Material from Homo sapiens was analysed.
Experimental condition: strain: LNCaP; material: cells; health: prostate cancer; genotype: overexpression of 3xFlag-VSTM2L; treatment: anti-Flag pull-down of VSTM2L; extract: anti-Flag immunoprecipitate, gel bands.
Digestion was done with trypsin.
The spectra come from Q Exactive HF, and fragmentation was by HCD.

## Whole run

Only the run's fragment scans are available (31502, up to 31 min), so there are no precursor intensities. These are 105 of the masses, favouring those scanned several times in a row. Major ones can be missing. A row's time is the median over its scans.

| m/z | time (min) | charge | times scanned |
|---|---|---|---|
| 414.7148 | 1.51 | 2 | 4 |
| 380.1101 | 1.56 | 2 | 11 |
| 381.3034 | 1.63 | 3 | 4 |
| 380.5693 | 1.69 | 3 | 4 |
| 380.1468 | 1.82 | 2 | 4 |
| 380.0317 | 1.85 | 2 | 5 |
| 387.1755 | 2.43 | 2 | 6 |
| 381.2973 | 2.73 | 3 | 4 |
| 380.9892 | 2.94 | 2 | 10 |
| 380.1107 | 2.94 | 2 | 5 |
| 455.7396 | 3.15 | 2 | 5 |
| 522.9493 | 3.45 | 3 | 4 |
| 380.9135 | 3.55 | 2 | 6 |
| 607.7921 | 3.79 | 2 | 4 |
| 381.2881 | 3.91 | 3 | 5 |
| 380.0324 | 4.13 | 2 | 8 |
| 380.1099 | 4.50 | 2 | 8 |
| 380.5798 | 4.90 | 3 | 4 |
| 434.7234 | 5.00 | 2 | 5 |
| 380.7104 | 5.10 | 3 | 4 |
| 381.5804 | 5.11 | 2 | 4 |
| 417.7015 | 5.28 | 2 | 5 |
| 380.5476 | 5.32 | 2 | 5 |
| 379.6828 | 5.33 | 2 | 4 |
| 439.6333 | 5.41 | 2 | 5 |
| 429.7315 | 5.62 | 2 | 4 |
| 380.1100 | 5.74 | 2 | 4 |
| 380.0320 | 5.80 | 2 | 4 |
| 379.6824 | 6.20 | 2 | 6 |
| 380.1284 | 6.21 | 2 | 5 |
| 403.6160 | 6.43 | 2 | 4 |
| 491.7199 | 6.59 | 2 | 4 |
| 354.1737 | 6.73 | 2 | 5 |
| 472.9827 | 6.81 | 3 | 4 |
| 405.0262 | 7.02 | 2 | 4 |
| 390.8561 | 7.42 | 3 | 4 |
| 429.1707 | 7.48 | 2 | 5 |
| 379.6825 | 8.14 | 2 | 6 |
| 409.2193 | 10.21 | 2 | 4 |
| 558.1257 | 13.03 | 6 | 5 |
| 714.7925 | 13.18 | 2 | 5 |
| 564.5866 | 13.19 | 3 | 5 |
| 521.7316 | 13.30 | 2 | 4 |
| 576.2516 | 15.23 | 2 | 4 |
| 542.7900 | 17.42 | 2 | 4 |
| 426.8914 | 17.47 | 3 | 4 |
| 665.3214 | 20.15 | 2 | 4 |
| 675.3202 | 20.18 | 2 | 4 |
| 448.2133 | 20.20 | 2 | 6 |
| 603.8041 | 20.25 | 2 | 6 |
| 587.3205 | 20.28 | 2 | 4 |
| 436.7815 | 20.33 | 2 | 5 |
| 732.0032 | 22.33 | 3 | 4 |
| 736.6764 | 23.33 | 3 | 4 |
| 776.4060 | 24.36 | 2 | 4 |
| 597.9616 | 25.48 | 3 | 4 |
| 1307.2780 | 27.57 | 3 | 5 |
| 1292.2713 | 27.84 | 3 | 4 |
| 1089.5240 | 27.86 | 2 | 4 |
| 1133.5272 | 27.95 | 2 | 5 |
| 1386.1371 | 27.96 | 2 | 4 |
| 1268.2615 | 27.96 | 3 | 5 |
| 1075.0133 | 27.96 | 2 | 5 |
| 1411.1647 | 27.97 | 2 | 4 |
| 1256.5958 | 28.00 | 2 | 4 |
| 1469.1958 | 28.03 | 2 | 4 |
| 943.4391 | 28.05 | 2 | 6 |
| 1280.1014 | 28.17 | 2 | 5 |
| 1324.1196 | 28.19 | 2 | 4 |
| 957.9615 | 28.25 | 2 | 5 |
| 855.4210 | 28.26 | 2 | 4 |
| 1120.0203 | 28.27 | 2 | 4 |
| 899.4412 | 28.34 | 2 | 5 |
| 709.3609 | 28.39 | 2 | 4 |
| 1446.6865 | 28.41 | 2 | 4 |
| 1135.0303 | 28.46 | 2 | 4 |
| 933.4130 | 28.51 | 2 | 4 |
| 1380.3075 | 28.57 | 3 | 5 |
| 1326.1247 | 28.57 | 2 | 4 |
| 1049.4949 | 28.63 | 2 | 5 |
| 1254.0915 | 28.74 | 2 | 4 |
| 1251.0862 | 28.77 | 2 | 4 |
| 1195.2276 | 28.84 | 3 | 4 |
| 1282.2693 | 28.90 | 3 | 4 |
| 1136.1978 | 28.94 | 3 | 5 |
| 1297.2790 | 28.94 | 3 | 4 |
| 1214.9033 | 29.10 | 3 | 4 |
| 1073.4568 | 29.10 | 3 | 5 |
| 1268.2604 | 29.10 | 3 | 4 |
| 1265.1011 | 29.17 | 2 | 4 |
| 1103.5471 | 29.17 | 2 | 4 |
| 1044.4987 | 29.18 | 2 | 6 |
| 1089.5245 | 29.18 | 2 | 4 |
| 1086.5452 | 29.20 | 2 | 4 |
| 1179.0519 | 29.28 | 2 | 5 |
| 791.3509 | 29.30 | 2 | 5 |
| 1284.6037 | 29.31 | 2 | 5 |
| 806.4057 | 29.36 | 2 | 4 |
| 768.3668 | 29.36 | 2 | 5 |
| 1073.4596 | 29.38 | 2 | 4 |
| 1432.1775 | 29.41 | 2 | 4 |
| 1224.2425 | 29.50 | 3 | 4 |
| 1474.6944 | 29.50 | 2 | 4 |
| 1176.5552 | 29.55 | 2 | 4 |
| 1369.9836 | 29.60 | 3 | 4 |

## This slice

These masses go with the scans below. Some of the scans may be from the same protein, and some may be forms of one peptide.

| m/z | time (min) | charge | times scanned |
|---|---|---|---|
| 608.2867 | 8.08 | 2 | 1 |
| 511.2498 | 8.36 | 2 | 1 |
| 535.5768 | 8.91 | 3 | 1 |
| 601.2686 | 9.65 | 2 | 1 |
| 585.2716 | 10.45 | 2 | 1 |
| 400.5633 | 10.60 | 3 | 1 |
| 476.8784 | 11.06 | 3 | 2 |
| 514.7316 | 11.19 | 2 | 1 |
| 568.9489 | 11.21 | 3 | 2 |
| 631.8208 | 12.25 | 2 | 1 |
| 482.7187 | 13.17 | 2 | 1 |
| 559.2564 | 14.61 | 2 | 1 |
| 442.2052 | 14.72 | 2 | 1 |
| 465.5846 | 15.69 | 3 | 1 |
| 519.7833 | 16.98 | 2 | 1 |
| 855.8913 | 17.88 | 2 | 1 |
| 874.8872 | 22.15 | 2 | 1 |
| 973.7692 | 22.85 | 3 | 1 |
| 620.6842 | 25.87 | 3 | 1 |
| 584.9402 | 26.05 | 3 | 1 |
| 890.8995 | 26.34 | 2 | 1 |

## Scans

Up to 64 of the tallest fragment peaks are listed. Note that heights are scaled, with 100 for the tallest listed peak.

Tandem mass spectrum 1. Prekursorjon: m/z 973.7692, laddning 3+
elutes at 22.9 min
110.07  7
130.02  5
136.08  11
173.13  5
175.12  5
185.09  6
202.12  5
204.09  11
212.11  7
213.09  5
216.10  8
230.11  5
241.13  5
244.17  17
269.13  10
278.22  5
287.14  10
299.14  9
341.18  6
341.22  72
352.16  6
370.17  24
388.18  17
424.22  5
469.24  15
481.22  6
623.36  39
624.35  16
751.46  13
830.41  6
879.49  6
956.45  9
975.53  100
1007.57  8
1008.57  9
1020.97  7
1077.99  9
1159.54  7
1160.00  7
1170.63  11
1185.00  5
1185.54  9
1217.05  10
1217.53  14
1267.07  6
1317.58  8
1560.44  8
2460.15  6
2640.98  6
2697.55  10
What it could be: {"ASQSLDYDGDSYM(+15.99)NWYQQKPGQPPK": "highly likely, 90%"}
Marked peaks: 341.22 y3 | 623.36 y6 | 244.17 y2 | 469.24 b5-H2O | 1217.53 b21-NH3++ | 751.46 y7 | 1170.63 y10 | 136.08 imm Y | 269.13 b3-H2O | 1217.05 y20++ | 287.14 b3 | 1008.57 y9 13C | 1077.99 y18++ | 1007.57 y9 | 1159.54 y19++ | 879.49 y8

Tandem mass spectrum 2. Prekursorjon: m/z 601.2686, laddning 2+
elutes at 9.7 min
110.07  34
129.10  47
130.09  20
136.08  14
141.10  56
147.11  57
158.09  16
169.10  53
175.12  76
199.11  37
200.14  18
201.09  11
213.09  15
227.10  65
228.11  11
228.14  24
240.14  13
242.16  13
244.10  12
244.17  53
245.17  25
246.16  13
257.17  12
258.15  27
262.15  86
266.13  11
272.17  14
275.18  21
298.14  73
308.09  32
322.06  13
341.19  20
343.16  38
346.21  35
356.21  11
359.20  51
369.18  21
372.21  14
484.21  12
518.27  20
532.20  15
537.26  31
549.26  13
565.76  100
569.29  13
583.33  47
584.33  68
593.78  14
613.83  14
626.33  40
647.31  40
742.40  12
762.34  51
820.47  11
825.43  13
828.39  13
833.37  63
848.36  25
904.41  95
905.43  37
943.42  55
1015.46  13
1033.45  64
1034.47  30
What it could be: {"APEAADEGDAQK": "almost certain, 99%"}
Source protein: Homeobox protein Hox-B8 (HOXB8, P17481)
Marked peaks: 565.76 y11++ | 904.41 y9 | 298.14 b3 | 1033.45 y10 | 833.37 y8 | 147.11 y1 | 141.10 a2 | 169.10 b2 | 762.34 y7 | 129.10 y1-H2O | 647.31 y6 | 346.21 y3 | 258.15 y2-NH3 | 275.18 y2 | 369.18 b4 | 130.09 y1-NH3 | 518.27 y5 | 341.19 a4 | 1015.46 y10-H2O | 484.21 int(PEAAD) | 257.17 y2-H2O

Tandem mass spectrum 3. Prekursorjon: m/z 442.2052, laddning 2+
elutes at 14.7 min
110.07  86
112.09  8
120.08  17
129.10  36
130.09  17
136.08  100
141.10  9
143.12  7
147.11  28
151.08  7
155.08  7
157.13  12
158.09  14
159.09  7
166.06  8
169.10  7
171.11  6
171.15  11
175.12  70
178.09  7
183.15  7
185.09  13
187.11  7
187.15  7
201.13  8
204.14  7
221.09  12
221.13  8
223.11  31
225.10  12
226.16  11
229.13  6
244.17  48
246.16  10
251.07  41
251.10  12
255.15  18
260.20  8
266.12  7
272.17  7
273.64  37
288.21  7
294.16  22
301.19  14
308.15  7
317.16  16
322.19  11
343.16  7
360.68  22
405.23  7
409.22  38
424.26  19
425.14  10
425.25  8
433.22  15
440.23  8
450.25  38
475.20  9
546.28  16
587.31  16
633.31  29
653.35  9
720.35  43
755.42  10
What it could be: {"YSSHYAR": "almost certain, 99%"}
Source protein: Periphilin-1 (PPHLN1, Q8NEY8)
Marked peaks: 136.08 imm Y | 110.07 imm H | 175.12 y1 | 720.35 y6 | 409.22 y3 | 273.64 y4++ | 223.11 a2 | 633.31 y5 | 360.68 y6++ | 546.28 y4 | 317.16 y5++ | 158.09 y1-NH3 | 251.10 b2 | 225.10 int(SH) | 246.16 y2 | 475.20 b4 | 112.09 imm R-NH3 | 308.15 y5-H2O++ | 229.13 y2-NH3

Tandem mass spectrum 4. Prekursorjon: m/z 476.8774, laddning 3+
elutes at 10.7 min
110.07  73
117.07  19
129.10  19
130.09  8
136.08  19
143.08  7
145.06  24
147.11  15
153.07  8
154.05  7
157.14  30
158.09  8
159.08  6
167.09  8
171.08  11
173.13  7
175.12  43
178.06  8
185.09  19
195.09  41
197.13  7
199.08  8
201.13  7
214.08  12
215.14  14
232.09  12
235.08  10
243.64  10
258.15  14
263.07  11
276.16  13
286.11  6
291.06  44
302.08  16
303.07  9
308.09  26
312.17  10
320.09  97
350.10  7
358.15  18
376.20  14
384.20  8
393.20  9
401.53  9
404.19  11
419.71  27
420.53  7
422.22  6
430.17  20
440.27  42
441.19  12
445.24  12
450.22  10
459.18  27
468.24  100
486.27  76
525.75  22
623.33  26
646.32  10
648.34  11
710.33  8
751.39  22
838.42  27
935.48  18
What it could be: {"SGSM(+15.99)DPSGAHPS(+27.99)VR": "highly likely, 85%", "none of these": "less likely, 15%"}
Source protein: KH domain-containing, RNA-binding, signal transduction-associated protein 1 (KHDRBS1, Q07666)
Marked peaks: 468.24 y9++ | 486.27 y4 | 110.07 imm H | 175.12 y1 | 419.71 y8++ | 838.42 y8 | 623.33 y5 | 145.06 b2 | 751.39 y7 | 525.75 y10++ | 117.07 a2 | 185.09 int(PS) | 935.48 y9 | 376.20 y7++ | 214.08 b3-H2O | 232.09 b3 | 263.07 int(M(+15.99)D) | 450.22 int(PSGAH) | 312.17 y5++ | 158.09 y1-NH3 | 350.10 int(SM(+15.99)D)

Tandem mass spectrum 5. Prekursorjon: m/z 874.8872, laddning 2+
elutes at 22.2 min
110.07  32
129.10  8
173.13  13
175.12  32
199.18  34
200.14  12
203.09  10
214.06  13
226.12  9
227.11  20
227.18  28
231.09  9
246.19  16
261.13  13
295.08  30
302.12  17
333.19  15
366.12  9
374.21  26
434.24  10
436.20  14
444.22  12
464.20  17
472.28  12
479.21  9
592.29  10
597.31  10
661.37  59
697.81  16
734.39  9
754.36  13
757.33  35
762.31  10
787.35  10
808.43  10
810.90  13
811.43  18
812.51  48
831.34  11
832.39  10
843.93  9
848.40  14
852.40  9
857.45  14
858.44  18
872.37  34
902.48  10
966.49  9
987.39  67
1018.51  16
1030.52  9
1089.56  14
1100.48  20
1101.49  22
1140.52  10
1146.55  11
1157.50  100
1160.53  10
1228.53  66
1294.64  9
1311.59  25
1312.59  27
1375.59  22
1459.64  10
What it could be: {"LLM(+15.99)M(+15.99)AGIDDC(+57.02)YTSAR": "almost certain, 99%"}
Source protein: Small ribosomal subunit protein uS5 (RPS2, P15880)
Marked peaks: 1157.50 y10 | 987.39 y8 | 1228.53 y11 | 757.33 y6 | 199.18 a2 | 872.37 y7 | 175.12 y1 | 227.18 b2 | 374.21 b3 | 1375.59 y12 | 1101.49 y9 13C | 1100.48 y9 | 333.19 y3 | 592.29 b5 | 434.24 y4 | 597.31 y5 | 366.12 int(M(+15.99)M(+15.99)A)

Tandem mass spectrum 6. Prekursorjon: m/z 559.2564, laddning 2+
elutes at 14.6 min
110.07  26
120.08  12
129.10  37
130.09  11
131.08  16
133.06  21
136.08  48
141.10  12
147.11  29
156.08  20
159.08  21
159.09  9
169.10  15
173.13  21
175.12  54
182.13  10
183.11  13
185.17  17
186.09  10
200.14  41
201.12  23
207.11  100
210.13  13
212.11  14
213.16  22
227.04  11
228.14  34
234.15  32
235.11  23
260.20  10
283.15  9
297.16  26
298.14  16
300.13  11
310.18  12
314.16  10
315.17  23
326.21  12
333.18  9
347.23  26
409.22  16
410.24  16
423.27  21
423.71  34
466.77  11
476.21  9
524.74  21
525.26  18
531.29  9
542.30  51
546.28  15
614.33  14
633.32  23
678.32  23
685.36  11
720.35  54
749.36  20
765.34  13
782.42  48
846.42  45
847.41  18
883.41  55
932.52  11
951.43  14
Relative to scan 3, this peptide measures about 234.10 Da heavier. Shared peaks include scan 3's y1, y3, y4, y5 and y6.
What it could be: {"SFYSSHYAR": "almost certain, 99%"}
Source protein: Periphilin-1 (PPHLN1, Q8NEY8)
Marked peaks: 207.11 a2 | 883.41 y7 | 175.12 y1 | 720.35 y6 | 136.08 imm Y | 110.07 imm H | 633.32 y5 | 409.22 y3 | 546.28 y4 | 120.08 imm F

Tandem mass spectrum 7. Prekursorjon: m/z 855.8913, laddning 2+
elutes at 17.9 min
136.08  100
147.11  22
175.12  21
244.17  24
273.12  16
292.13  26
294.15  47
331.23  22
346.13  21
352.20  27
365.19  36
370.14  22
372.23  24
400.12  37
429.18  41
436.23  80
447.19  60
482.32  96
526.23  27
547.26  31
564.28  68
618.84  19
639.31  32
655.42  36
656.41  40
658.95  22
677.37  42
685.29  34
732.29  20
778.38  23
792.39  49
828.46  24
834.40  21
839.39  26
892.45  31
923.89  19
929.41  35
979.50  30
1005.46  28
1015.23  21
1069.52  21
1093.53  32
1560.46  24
What it could be: {"(-17.03)-QAYTGNNSSQIQAAM(+15.99)K": "almost certain, 99%"}
Source protein: Mitochondrial import receptor subunit TOM70 (TOMM70, O94826)
Marked peaks: 136.08 imm Y | 436.23 y4 | 564.28 y5 | 447.19 b4 | 294.15 y2 | 677.37 y6 | 429.18 b4-H2O | 365.19 y3 | 1093.53 y10 | 547.26 y5-NH3 | 892.45 y8 | 979.50 y9 | 372.23 y4-CH4SO | 828.46 y8-CH4SO | 147.11 y1 | 346.13 b3 | 732.29 b7 | 273.12 int(TGN)

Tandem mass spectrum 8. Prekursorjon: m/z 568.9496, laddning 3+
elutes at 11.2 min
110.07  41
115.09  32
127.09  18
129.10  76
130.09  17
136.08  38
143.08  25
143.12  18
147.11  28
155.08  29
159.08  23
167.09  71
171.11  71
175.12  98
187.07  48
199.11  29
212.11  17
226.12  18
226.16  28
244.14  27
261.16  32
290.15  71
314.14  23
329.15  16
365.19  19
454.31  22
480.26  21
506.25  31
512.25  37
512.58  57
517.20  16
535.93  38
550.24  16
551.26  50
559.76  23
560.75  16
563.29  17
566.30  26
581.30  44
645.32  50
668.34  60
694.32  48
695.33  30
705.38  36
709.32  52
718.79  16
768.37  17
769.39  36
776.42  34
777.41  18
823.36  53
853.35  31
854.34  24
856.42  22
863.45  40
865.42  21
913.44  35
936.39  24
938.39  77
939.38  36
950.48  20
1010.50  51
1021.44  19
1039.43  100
What it could be: {"VAH(+57.02)SDKPGSTSTASFR": "about even, 60%", "VAHSD(+57.02)KPGSTSTASFR": "less likely, 10%", "none of these": "less likely, 30%"}
Source protein: Vesicle-associated membrane protein-associated protein A (VAPA, Q9P0L0), if the peptide is right
Marked peaks under the best match: 175.12 y1 | 171.11 b2 | 668.34 y6 | 512.58 y14+++ 13C | 1010.50 y10 | 581.30 y5 | 110.07 imm H | 535.93 y15+++ | 512.25 y14+++ | 769.39 y7 | 913.44 y9 | 856.42 y8 | 480.26 y4 | 365.19 b3 | 143.12 a2 | 563.29 p-NH3+++

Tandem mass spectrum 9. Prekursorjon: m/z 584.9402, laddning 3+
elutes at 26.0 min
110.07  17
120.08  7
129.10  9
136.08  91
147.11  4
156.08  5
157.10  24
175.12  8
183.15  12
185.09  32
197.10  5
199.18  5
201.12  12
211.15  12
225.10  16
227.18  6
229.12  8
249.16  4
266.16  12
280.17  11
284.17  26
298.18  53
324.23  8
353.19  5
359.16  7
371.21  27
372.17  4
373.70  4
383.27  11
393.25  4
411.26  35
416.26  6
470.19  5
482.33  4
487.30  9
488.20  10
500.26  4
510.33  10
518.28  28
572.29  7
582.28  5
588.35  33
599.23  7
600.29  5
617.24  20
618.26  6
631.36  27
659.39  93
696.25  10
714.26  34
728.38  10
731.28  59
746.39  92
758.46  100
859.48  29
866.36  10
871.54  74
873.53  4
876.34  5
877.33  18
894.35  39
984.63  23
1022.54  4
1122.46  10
What it could be: {"KDDEENYLDLFSHK": "almost certain, 99%"}
Source protein: KH domain-containing, RNA-binding, signal transduction-associated protein 1 (KHDRBS1, Q07666)
Marked peaks: 746.39 y6 | 136.08 imm Y | 731.28 b6 | 894.35 b7 | 714.26 b6-NH3 | 859.48 y7 | 518.28 y4 | 371.21 y3 | 631.36 y5 | 284.17 y2 | 617.24 b5 | 877.33 b7-NH3 | 110.07 imm H | 225.10 int(SH) | 266.16 y2-H2O | 201.12 int(LD-CO) | 728.38 y6-H2O | 1122.46 b9 | 866.36 a7 | 488.20 b4 | 129.10 y1-H2O | 229.12 int(LD) | 120.08 imm F | 359.16 b3 | 599.23 b5-H2O | 353.19 y3-H2O | 876.34 b7-H2O | 197.10 int(SH-CO) | 470.19 b4-H2O | 147.11 y1 | 1022.54 y8 | 372.17 int(FSH) | 373.70 y6++ | 500.26 y4-H2O
Probably co-isolated: SPILVATAVAAR, 2+, precursor 584.86. Ions: 175.12 y1 | 185.09 b2 | 298.18 b3 | 411.26 b4 | 416.26 y4 | 487.30 y5 | 510.33 b5 | 588.35 y6 | 659.39 y7 | 758.46 y8 | 871.54 y9 | 984.63 y10

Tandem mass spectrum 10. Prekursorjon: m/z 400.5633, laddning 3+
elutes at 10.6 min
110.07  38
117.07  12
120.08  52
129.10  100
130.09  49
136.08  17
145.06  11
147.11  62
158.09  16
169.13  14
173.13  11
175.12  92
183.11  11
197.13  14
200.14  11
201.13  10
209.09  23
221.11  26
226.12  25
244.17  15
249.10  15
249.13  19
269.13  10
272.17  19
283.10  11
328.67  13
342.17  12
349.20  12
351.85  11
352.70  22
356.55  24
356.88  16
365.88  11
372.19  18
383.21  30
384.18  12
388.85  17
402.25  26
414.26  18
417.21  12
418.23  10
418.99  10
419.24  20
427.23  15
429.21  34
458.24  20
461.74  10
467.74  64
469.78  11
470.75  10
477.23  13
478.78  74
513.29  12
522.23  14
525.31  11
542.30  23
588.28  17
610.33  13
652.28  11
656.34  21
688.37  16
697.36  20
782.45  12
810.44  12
What it could be: {"DKERPVQSLK": "almost certain, 98%"}
Source protein: Periphilin-1 (PPHLN1, Q8NEY8)
Marked peaks: 129.10 y1-H2O | 478.78 y8++ | 147.11 y1 | 130.09 y1-NH3 | 383.21 int(ERP) | 226.12 b2-H2O | 414.26 y7++ | 427.23 b7++ | 469.78 y8-H2O++ | 525.31 int(PVQSL) | 461.74 b8-H2O++ | 470.75 b8++ | 418.23 b7-H2O++

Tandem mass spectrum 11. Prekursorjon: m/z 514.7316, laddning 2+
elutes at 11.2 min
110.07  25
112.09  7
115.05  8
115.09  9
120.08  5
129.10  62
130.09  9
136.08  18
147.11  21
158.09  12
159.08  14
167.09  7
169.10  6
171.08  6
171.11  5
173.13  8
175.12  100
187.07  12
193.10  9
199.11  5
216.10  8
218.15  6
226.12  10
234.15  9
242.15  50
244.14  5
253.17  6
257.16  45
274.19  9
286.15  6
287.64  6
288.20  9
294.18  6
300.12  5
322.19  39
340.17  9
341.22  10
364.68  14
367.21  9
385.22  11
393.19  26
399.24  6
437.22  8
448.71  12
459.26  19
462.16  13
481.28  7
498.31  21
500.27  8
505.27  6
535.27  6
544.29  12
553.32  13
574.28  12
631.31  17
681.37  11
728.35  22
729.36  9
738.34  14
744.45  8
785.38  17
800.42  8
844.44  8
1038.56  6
What it could be: {"GGEGPGHDFR": "almost certain, 99%"}
Source protein: RNA-binding protein 6 (RBM6, P78332)
Marked peaks: 175.12 y1 | 322.19 y2 | 393.19 y7++ | 110.07 imm H | 728.35 y6 | 785.38 y7 | 364.68 y6++ | 158.09 y1-NH3 | 574.28 y4 | 448.71 y8-H2O++ | 437.22 y3 | 216.10 a3 | 115.05 b2 | 112.09 imm R-NH3 | 120.08 imm F

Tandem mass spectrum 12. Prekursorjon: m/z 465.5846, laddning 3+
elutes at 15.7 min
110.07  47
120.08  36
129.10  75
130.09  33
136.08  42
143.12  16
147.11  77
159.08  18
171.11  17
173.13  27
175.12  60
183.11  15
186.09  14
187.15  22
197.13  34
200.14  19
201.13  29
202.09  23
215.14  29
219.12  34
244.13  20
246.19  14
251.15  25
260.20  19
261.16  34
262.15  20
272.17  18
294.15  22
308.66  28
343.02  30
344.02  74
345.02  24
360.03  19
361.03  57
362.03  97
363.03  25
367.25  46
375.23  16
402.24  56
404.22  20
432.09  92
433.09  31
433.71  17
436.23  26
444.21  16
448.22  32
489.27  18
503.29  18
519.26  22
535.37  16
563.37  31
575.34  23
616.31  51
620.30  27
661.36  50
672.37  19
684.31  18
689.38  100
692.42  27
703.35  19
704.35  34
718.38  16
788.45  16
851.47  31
What it could be: {"RPLPVESPDTQR": "highly likely, 90%"}
Source protein: Krueppel-like factor 3 (KLF3, P57682)
Marked peaks: 175.12 y1 | 616.31 y5 | 367.25 b3 | 563.37 b5 | 308.66 y5++ | 692.42 b6 | 519.26 y4 | 404.22 y3 | 703.35 y6 | 535.37 a5

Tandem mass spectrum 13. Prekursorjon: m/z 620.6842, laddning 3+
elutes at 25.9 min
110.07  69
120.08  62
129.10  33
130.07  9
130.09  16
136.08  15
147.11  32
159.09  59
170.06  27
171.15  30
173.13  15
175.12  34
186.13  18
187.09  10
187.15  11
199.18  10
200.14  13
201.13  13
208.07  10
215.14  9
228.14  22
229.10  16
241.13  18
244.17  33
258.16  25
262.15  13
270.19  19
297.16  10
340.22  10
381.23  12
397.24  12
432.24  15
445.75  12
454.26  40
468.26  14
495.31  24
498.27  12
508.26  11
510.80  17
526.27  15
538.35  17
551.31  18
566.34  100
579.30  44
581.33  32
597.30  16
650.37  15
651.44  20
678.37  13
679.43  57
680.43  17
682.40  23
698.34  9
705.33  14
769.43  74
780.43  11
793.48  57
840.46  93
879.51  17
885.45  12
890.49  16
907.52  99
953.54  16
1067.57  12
What it could be: unidentified

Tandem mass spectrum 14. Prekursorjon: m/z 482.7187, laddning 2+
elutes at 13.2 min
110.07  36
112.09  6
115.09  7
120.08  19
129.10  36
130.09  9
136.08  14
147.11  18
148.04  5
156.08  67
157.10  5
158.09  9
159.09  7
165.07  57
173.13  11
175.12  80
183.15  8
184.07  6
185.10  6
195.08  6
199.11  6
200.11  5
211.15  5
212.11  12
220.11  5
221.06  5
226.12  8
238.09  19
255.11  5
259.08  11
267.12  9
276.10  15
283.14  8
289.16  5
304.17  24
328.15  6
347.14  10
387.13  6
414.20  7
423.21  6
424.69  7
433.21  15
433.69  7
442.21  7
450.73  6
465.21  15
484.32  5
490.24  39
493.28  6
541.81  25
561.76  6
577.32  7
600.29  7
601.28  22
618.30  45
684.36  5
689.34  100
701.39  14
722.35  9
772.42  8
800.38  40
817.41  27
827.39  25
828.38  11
What it could be: {"M(+15.99)QAQWER": "almost certain, 99%"}
Source protein: Scaffold attachment factor B1 (SAFB, Q15424)
Marked peaks: 689.34 y5 | 175.12 y1 | 618.30 y4 | 800.38 y6-NH3 | 490.24 y3 | 817.41 y6 | 304.17 y2 | 601.28 y4-NH3 | 276.10 b2 | 212.11 b2-CH4SO | 259.08 b2-NH3 | 347.14 b3 | 158.09 y1-NH3 | 283.14 b3-CH4SO | 159.09 imm W | 600.29 y4-H2O | 450.73 p-CH4SO++ | 112.09 imm R-NH3 | 200.11 int(QA)

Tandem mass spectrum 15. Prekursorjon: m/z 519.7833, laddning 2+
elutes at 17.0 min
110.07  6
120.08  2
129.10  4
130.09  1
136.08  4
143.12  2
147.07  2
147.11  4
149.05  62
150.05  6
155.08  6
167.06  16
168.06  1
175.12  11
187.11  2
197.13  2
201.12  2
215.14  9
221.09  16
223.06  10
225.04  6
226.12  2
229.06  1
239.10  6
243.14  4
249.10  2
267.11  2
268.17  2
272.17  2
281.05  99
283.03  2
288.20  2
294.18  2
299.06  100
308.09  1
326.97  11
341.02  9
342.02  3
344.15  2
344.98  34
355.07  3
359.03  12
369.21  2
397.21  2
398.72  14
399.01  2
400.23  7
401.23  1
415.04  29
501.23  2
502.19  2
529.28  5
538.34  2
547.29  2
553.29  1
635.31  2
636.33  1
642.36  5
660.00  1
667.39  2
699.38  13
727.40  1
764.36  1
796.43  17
What it could be: {"IEPGIEPQR": "highly likely, 90%"}
Source protein: Krueppel-like factor 3 (KLF3, P57682)
Marked peaks: 796.43 y7 | 398.72 y7++ | 699.38 y6 | 175.12 y1 | 215.14 a2 | 400.23 y3 | 642.36 y5 | 529.28 y4 | 243.14 b2 | 397.21 b4 | 369.21 a4

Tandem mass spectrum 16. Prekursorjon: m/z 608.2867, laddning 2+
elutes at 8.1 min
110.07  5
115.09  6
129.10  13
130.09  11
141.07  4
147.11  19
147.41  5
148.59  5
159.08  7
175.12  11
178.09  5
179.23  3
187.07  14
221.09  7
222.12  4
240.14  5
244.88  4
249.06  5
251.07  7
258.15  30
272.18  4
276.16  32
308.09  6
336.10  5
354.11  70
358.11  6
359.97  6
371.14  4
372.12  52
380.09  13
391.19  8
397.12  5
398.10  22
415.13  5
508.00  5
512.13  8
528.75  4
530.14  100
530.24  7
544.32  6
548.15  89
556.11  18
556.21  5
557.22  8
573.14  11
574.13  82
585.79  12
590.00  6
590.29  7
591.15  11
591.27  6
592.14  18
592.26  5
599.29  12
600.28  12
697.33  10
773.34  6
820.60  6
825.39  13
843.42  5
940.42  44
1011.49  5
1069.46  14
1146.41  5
What it could be: no confident match

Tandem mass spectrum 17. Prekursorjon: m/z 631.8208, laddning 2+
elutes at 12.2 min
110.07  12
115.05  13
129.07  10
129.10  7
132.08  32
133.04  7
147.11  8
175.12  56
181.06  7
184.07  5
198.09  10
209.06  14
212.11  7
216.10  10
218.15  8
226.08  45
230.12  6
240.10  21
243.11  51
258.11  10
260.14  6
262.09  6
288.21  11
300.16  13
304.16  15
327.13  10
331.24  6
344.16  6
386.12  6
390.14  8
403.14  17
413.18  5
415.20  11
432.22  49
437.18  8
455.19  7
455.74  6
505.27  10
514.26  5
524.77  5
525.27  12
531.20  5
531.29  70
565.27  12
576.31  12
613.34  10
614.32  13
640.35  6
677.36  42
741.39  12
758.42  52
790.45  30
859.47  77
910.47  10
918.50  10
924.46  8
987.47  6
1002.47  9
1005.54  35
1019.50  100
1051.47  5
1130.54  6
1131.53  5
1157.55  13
What it could be: {"EQSQLTATQTR": "almost certain, 99%"}
Source protein: Pre-mRNA-processing-splicing factor 8 (PRPF8, Q6P2Q9)
Marked peaks: 175.12 y1 | 677.36 y6 | 1005.54 y9 | 790.45 y7 | 240.10 b2-H2O | 576.31 y5 | 327.13 b3-H2O | 258.11 b2 | 918.50 y8 | 505.27 y4 | 455.19 b4-H2O | 230.12 a2 | 344.16 int(QSQ) | 987.47 b9
Probably co-isolated: NQC(+57.02)TQVVQER, 2+, precursor 631.30. Ions: 243.11 b2 | 304.16 y2 | 403.14 b3 | 432.22 y3 | 531.29 y4 | 758.42 y6 | 859.47 y7 | 1019.50 y8

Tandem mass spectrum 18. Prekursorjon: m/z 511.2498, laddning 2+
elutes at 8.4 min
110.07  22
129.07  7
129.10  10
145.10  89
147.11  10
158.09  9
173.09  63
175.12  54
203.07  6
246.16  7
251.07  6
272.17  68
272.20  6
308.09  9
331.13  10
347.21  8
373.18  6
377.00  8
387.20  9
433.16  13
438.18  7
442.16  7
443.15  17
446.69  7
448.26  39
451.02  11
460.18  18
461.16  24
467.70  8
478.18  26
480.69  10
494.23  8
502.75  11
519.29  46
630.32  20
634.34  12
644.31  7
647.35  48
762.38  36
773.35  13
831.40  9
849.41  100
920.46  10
What it could be: {"TASDQATTAR": "almost certain, 99%"}
Source protein: Eukaryotic translation initiation factor 4E type 2 (EIF4E2, O60573)
Marked peaks: 849.41 y8 | 145.10 a2 | 173.09 b2 | 175.12 y1 | 647.35 y6 | 519.29 y5 | 448.26 y4 | 762.38 y7 | 630.32 y6-NH3 | 331.13 int(SDQ) | 920.46 y9 | 158.09 y1-NH3 | 831.40 y8-H2O | 347.21 y3 | 246.16 y2 | 373.18 y7-NH3++

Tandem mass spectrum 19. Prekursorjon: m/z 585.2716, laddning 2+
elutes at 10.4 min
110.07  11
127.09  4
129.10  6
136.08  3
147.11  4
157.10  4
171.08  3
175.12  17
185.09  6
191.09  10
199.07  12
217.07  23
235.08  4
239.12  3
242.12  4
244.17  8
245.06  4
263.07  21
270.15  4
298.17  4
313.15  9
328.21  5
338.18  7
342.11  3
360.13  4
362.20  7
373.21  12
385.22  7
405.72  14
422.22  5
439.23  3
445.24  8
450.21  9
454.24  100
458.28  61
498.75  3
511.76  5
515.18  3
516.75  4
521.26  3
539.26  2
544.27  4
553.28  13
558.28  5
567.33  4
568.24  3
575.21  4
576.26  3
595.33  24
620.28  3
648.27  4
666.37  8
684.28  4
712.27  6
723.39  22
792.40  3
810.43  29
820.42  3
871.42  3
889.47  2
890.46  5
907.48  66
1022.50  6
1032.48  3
What it could be: {"M(+15.99)DPSGAHPSVR": "almost certain, 99%"}
Source protein: KH domain-containing, RNA-binding, signal transduction-associated protein 1 (KHDRBS1, Q07666)
Marked peaks: 454.24 y9++ | 907.48 y9 | 458.28 y4 | 810.43 y8 | 595.33 y5 | 723.39 y7 | 263.07 b2 | 175.12 y1 | 405.72 y8++ | 553.28 p-CH4SO++ | 199.07 b2-CH4SO | 110.07 imm H | 450.21 int(PSGAH) | 313.15 int(PSGA) | 666.37 y6 | 445.24 y9-H2O++ | 362.20 y7++ | 712.27 b7 | 185.09 int(PS) | 1022.50 y10 | 511.76 y10++ | 890.46 y9-NH3 | 157.10 int(PS-CO) | 648.27 b7-CH4SO | 298.17 y5++ | 245.06 b2-H2O | 575.21 b6 | 235.08 a2 | 684.28 a7 | 360.13 b3 | 342.11 b3-H2O | 889.47 y9-H2O

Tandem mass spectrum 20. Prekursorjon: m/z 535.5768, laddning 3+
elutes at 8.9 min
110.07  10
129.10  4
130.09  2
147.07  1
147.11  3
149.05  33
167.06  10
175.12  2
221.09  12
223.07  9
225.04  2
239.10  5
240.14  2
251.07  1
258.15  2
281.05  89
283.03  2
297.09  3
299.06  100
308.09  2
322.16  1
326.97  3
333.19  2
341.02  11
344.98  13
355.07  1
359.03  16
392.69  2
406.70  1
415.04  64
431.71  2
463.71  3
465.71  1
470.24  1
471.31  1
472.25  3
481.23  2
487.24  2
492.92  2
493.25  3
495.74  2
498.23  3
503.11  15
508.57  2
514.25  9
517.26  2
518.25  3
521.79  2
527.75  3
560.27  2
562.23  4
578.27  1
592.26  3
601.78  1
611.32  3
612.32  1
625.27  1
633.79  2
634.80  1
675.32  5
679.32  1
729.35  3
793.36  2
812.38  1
What it could be: {"RM(+15.99)EELHNQEM(+15.99)QK": "highly likely, 90%"}
Source protein: Splicing factor, proline- and glutamine-rich (SFPQ, P23246)
Marked peaks: 110.07 imm H | 514.25 p-CH4SO+++ | 675.32 b5 | 129.10 y1-H2O | 562.23 b4 | 611.32 b5-CH4SO | 498.23 b4-CH4SO | 592.26 b9++ | 147.11 y1 | 527.75 b8++ | 463.71 b7++ | 793.36 y6 | 130.09 y1-NH3 | 578.27 y9-NH3++ | 406.70 b6++ | 679.32 y5 | 812.38 b6 | 465.71 y7++

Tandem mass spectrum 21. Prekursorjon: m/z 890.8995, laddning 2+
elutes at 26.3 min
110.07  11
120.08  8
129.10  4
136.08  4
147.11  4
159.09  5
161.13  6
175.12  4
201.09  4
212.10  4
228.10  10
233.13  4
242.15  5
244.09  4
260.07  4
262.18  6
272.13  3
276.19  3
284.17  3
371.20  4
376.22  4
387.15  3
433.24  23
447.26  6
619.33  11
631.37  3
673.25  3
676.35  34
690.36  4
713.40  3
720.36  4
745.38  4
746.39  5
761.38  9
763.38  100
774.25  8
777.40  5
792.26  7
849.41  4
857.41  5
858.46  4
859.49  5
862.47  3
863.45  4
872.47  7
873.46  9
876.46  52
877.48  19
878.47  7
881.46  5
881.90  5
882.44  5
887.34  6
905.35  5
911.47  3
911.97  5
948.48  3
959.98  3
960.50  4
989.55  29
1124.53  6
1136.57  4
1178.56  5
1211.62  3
What it could be: {"K(+27.99)DDEENYLDLFSHK": "less likely, 35%", "none of these": "more likely than not, 65%"}
Source protein: KH domain-containing, RNA-binding, signal transduction-associated protein 1 (KHDRBS1, Q07666), if the peptide is right
Marked peaks: 110.07 imm H | 120.08 imm F | 746.39 y6 | 859.49 y7 | 881.90 p-H2O++ | 129.10 a1 | 147.11 y1 | 136.08 imm Y | 371.20 y3 | 1136.57 y9 | 631.37 y5 | 272.13 b2 | 387.15 b3 | 284.17 y2

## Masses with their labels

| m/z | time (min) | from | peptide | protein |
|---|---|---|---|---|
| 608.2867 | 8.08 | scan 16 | unknown | - |
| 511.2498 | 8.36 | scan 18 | TASDQATTAR | EIF4E2 |
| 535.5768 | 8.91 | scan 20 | RM(+15.99)EELHNQEM(+15.99)QK | SFPQ |
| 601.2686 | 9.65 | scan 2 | APEAADEGDAQK | HOXB8 |
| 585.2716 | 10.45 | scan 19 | M(+15.99)DPSGAHPSVR | KHDRBS1 |
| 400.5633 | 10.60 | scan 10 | DKERPVQSLK | PPHLN1 |
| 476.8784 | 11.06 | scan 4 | SGSM(+15.99)DPSGAHPS(+27.99)VR | KHDRBS1 |
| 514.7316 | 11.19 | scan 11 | GGEGPGHDFR | RBM6 |
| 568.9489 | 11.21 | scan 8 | VAH(+57.02)SDKPGSTSTASFR (uncertain) | VAPA, if the peptide is right |
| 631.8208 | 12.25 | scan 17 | EQSQLTATQTR | PRPF8 |
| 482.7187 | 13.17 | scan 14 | M(+15.99)QAQWER | SAFB |
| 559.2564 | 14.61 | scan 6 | SFYSSHYAR | PPHLN1 |
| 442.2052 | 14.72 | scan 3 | YSSHYAR | PPHLN1 |
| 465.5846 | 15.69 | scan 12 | RPLPVESPDTQR | KLF3 |
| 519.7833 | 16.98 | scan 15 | IEPGIEPQR | KLF3 |
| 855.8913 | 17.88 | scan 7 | (-17.03)-QAYTGNNSSQIQAAM(+15.99)K | TOMM70 |
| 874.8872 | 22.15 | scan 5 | LLM(+15.99)M(+15.99)AGIDDC(+57.02)YTSAR | RPS2 |
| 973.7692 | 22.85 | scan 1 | ASQSLDYDGDSYM(+15.99)NWYQQKPGQPPK | - |
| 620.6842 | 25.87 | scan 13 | unknown | - |
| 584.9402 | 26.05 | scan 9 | KDDEENYLDLFSHK | KHDRBS1 |
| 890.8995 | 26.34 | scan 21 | K(+27.99)DDEENYLDLFSHK (only a guess) | KHDRBS1, if the peptide is right |

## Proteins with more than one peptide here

- Scans 3, 6 and 10: 3 peptides of Periphilin-1 (PPHLN1, Q8NEY8). These scans cover residues 110-118 and 190-199 of its 458 residues.
- Scans 4, 9 and 19: 3 peptides of KH domain-containing, RNA-binding, signal transduction-associated protein 1 (KHDRBS1, Q07666). These scans cover residues 18-31 and 139-152 of its 443 residues. Scan 21 may belong here too.
- Scans 12 and 15: 2 peptides of Krueppel-like factor 3 (KLF3, P57682). These scans cover residues 199-207 and 244-255 of its 345 residues.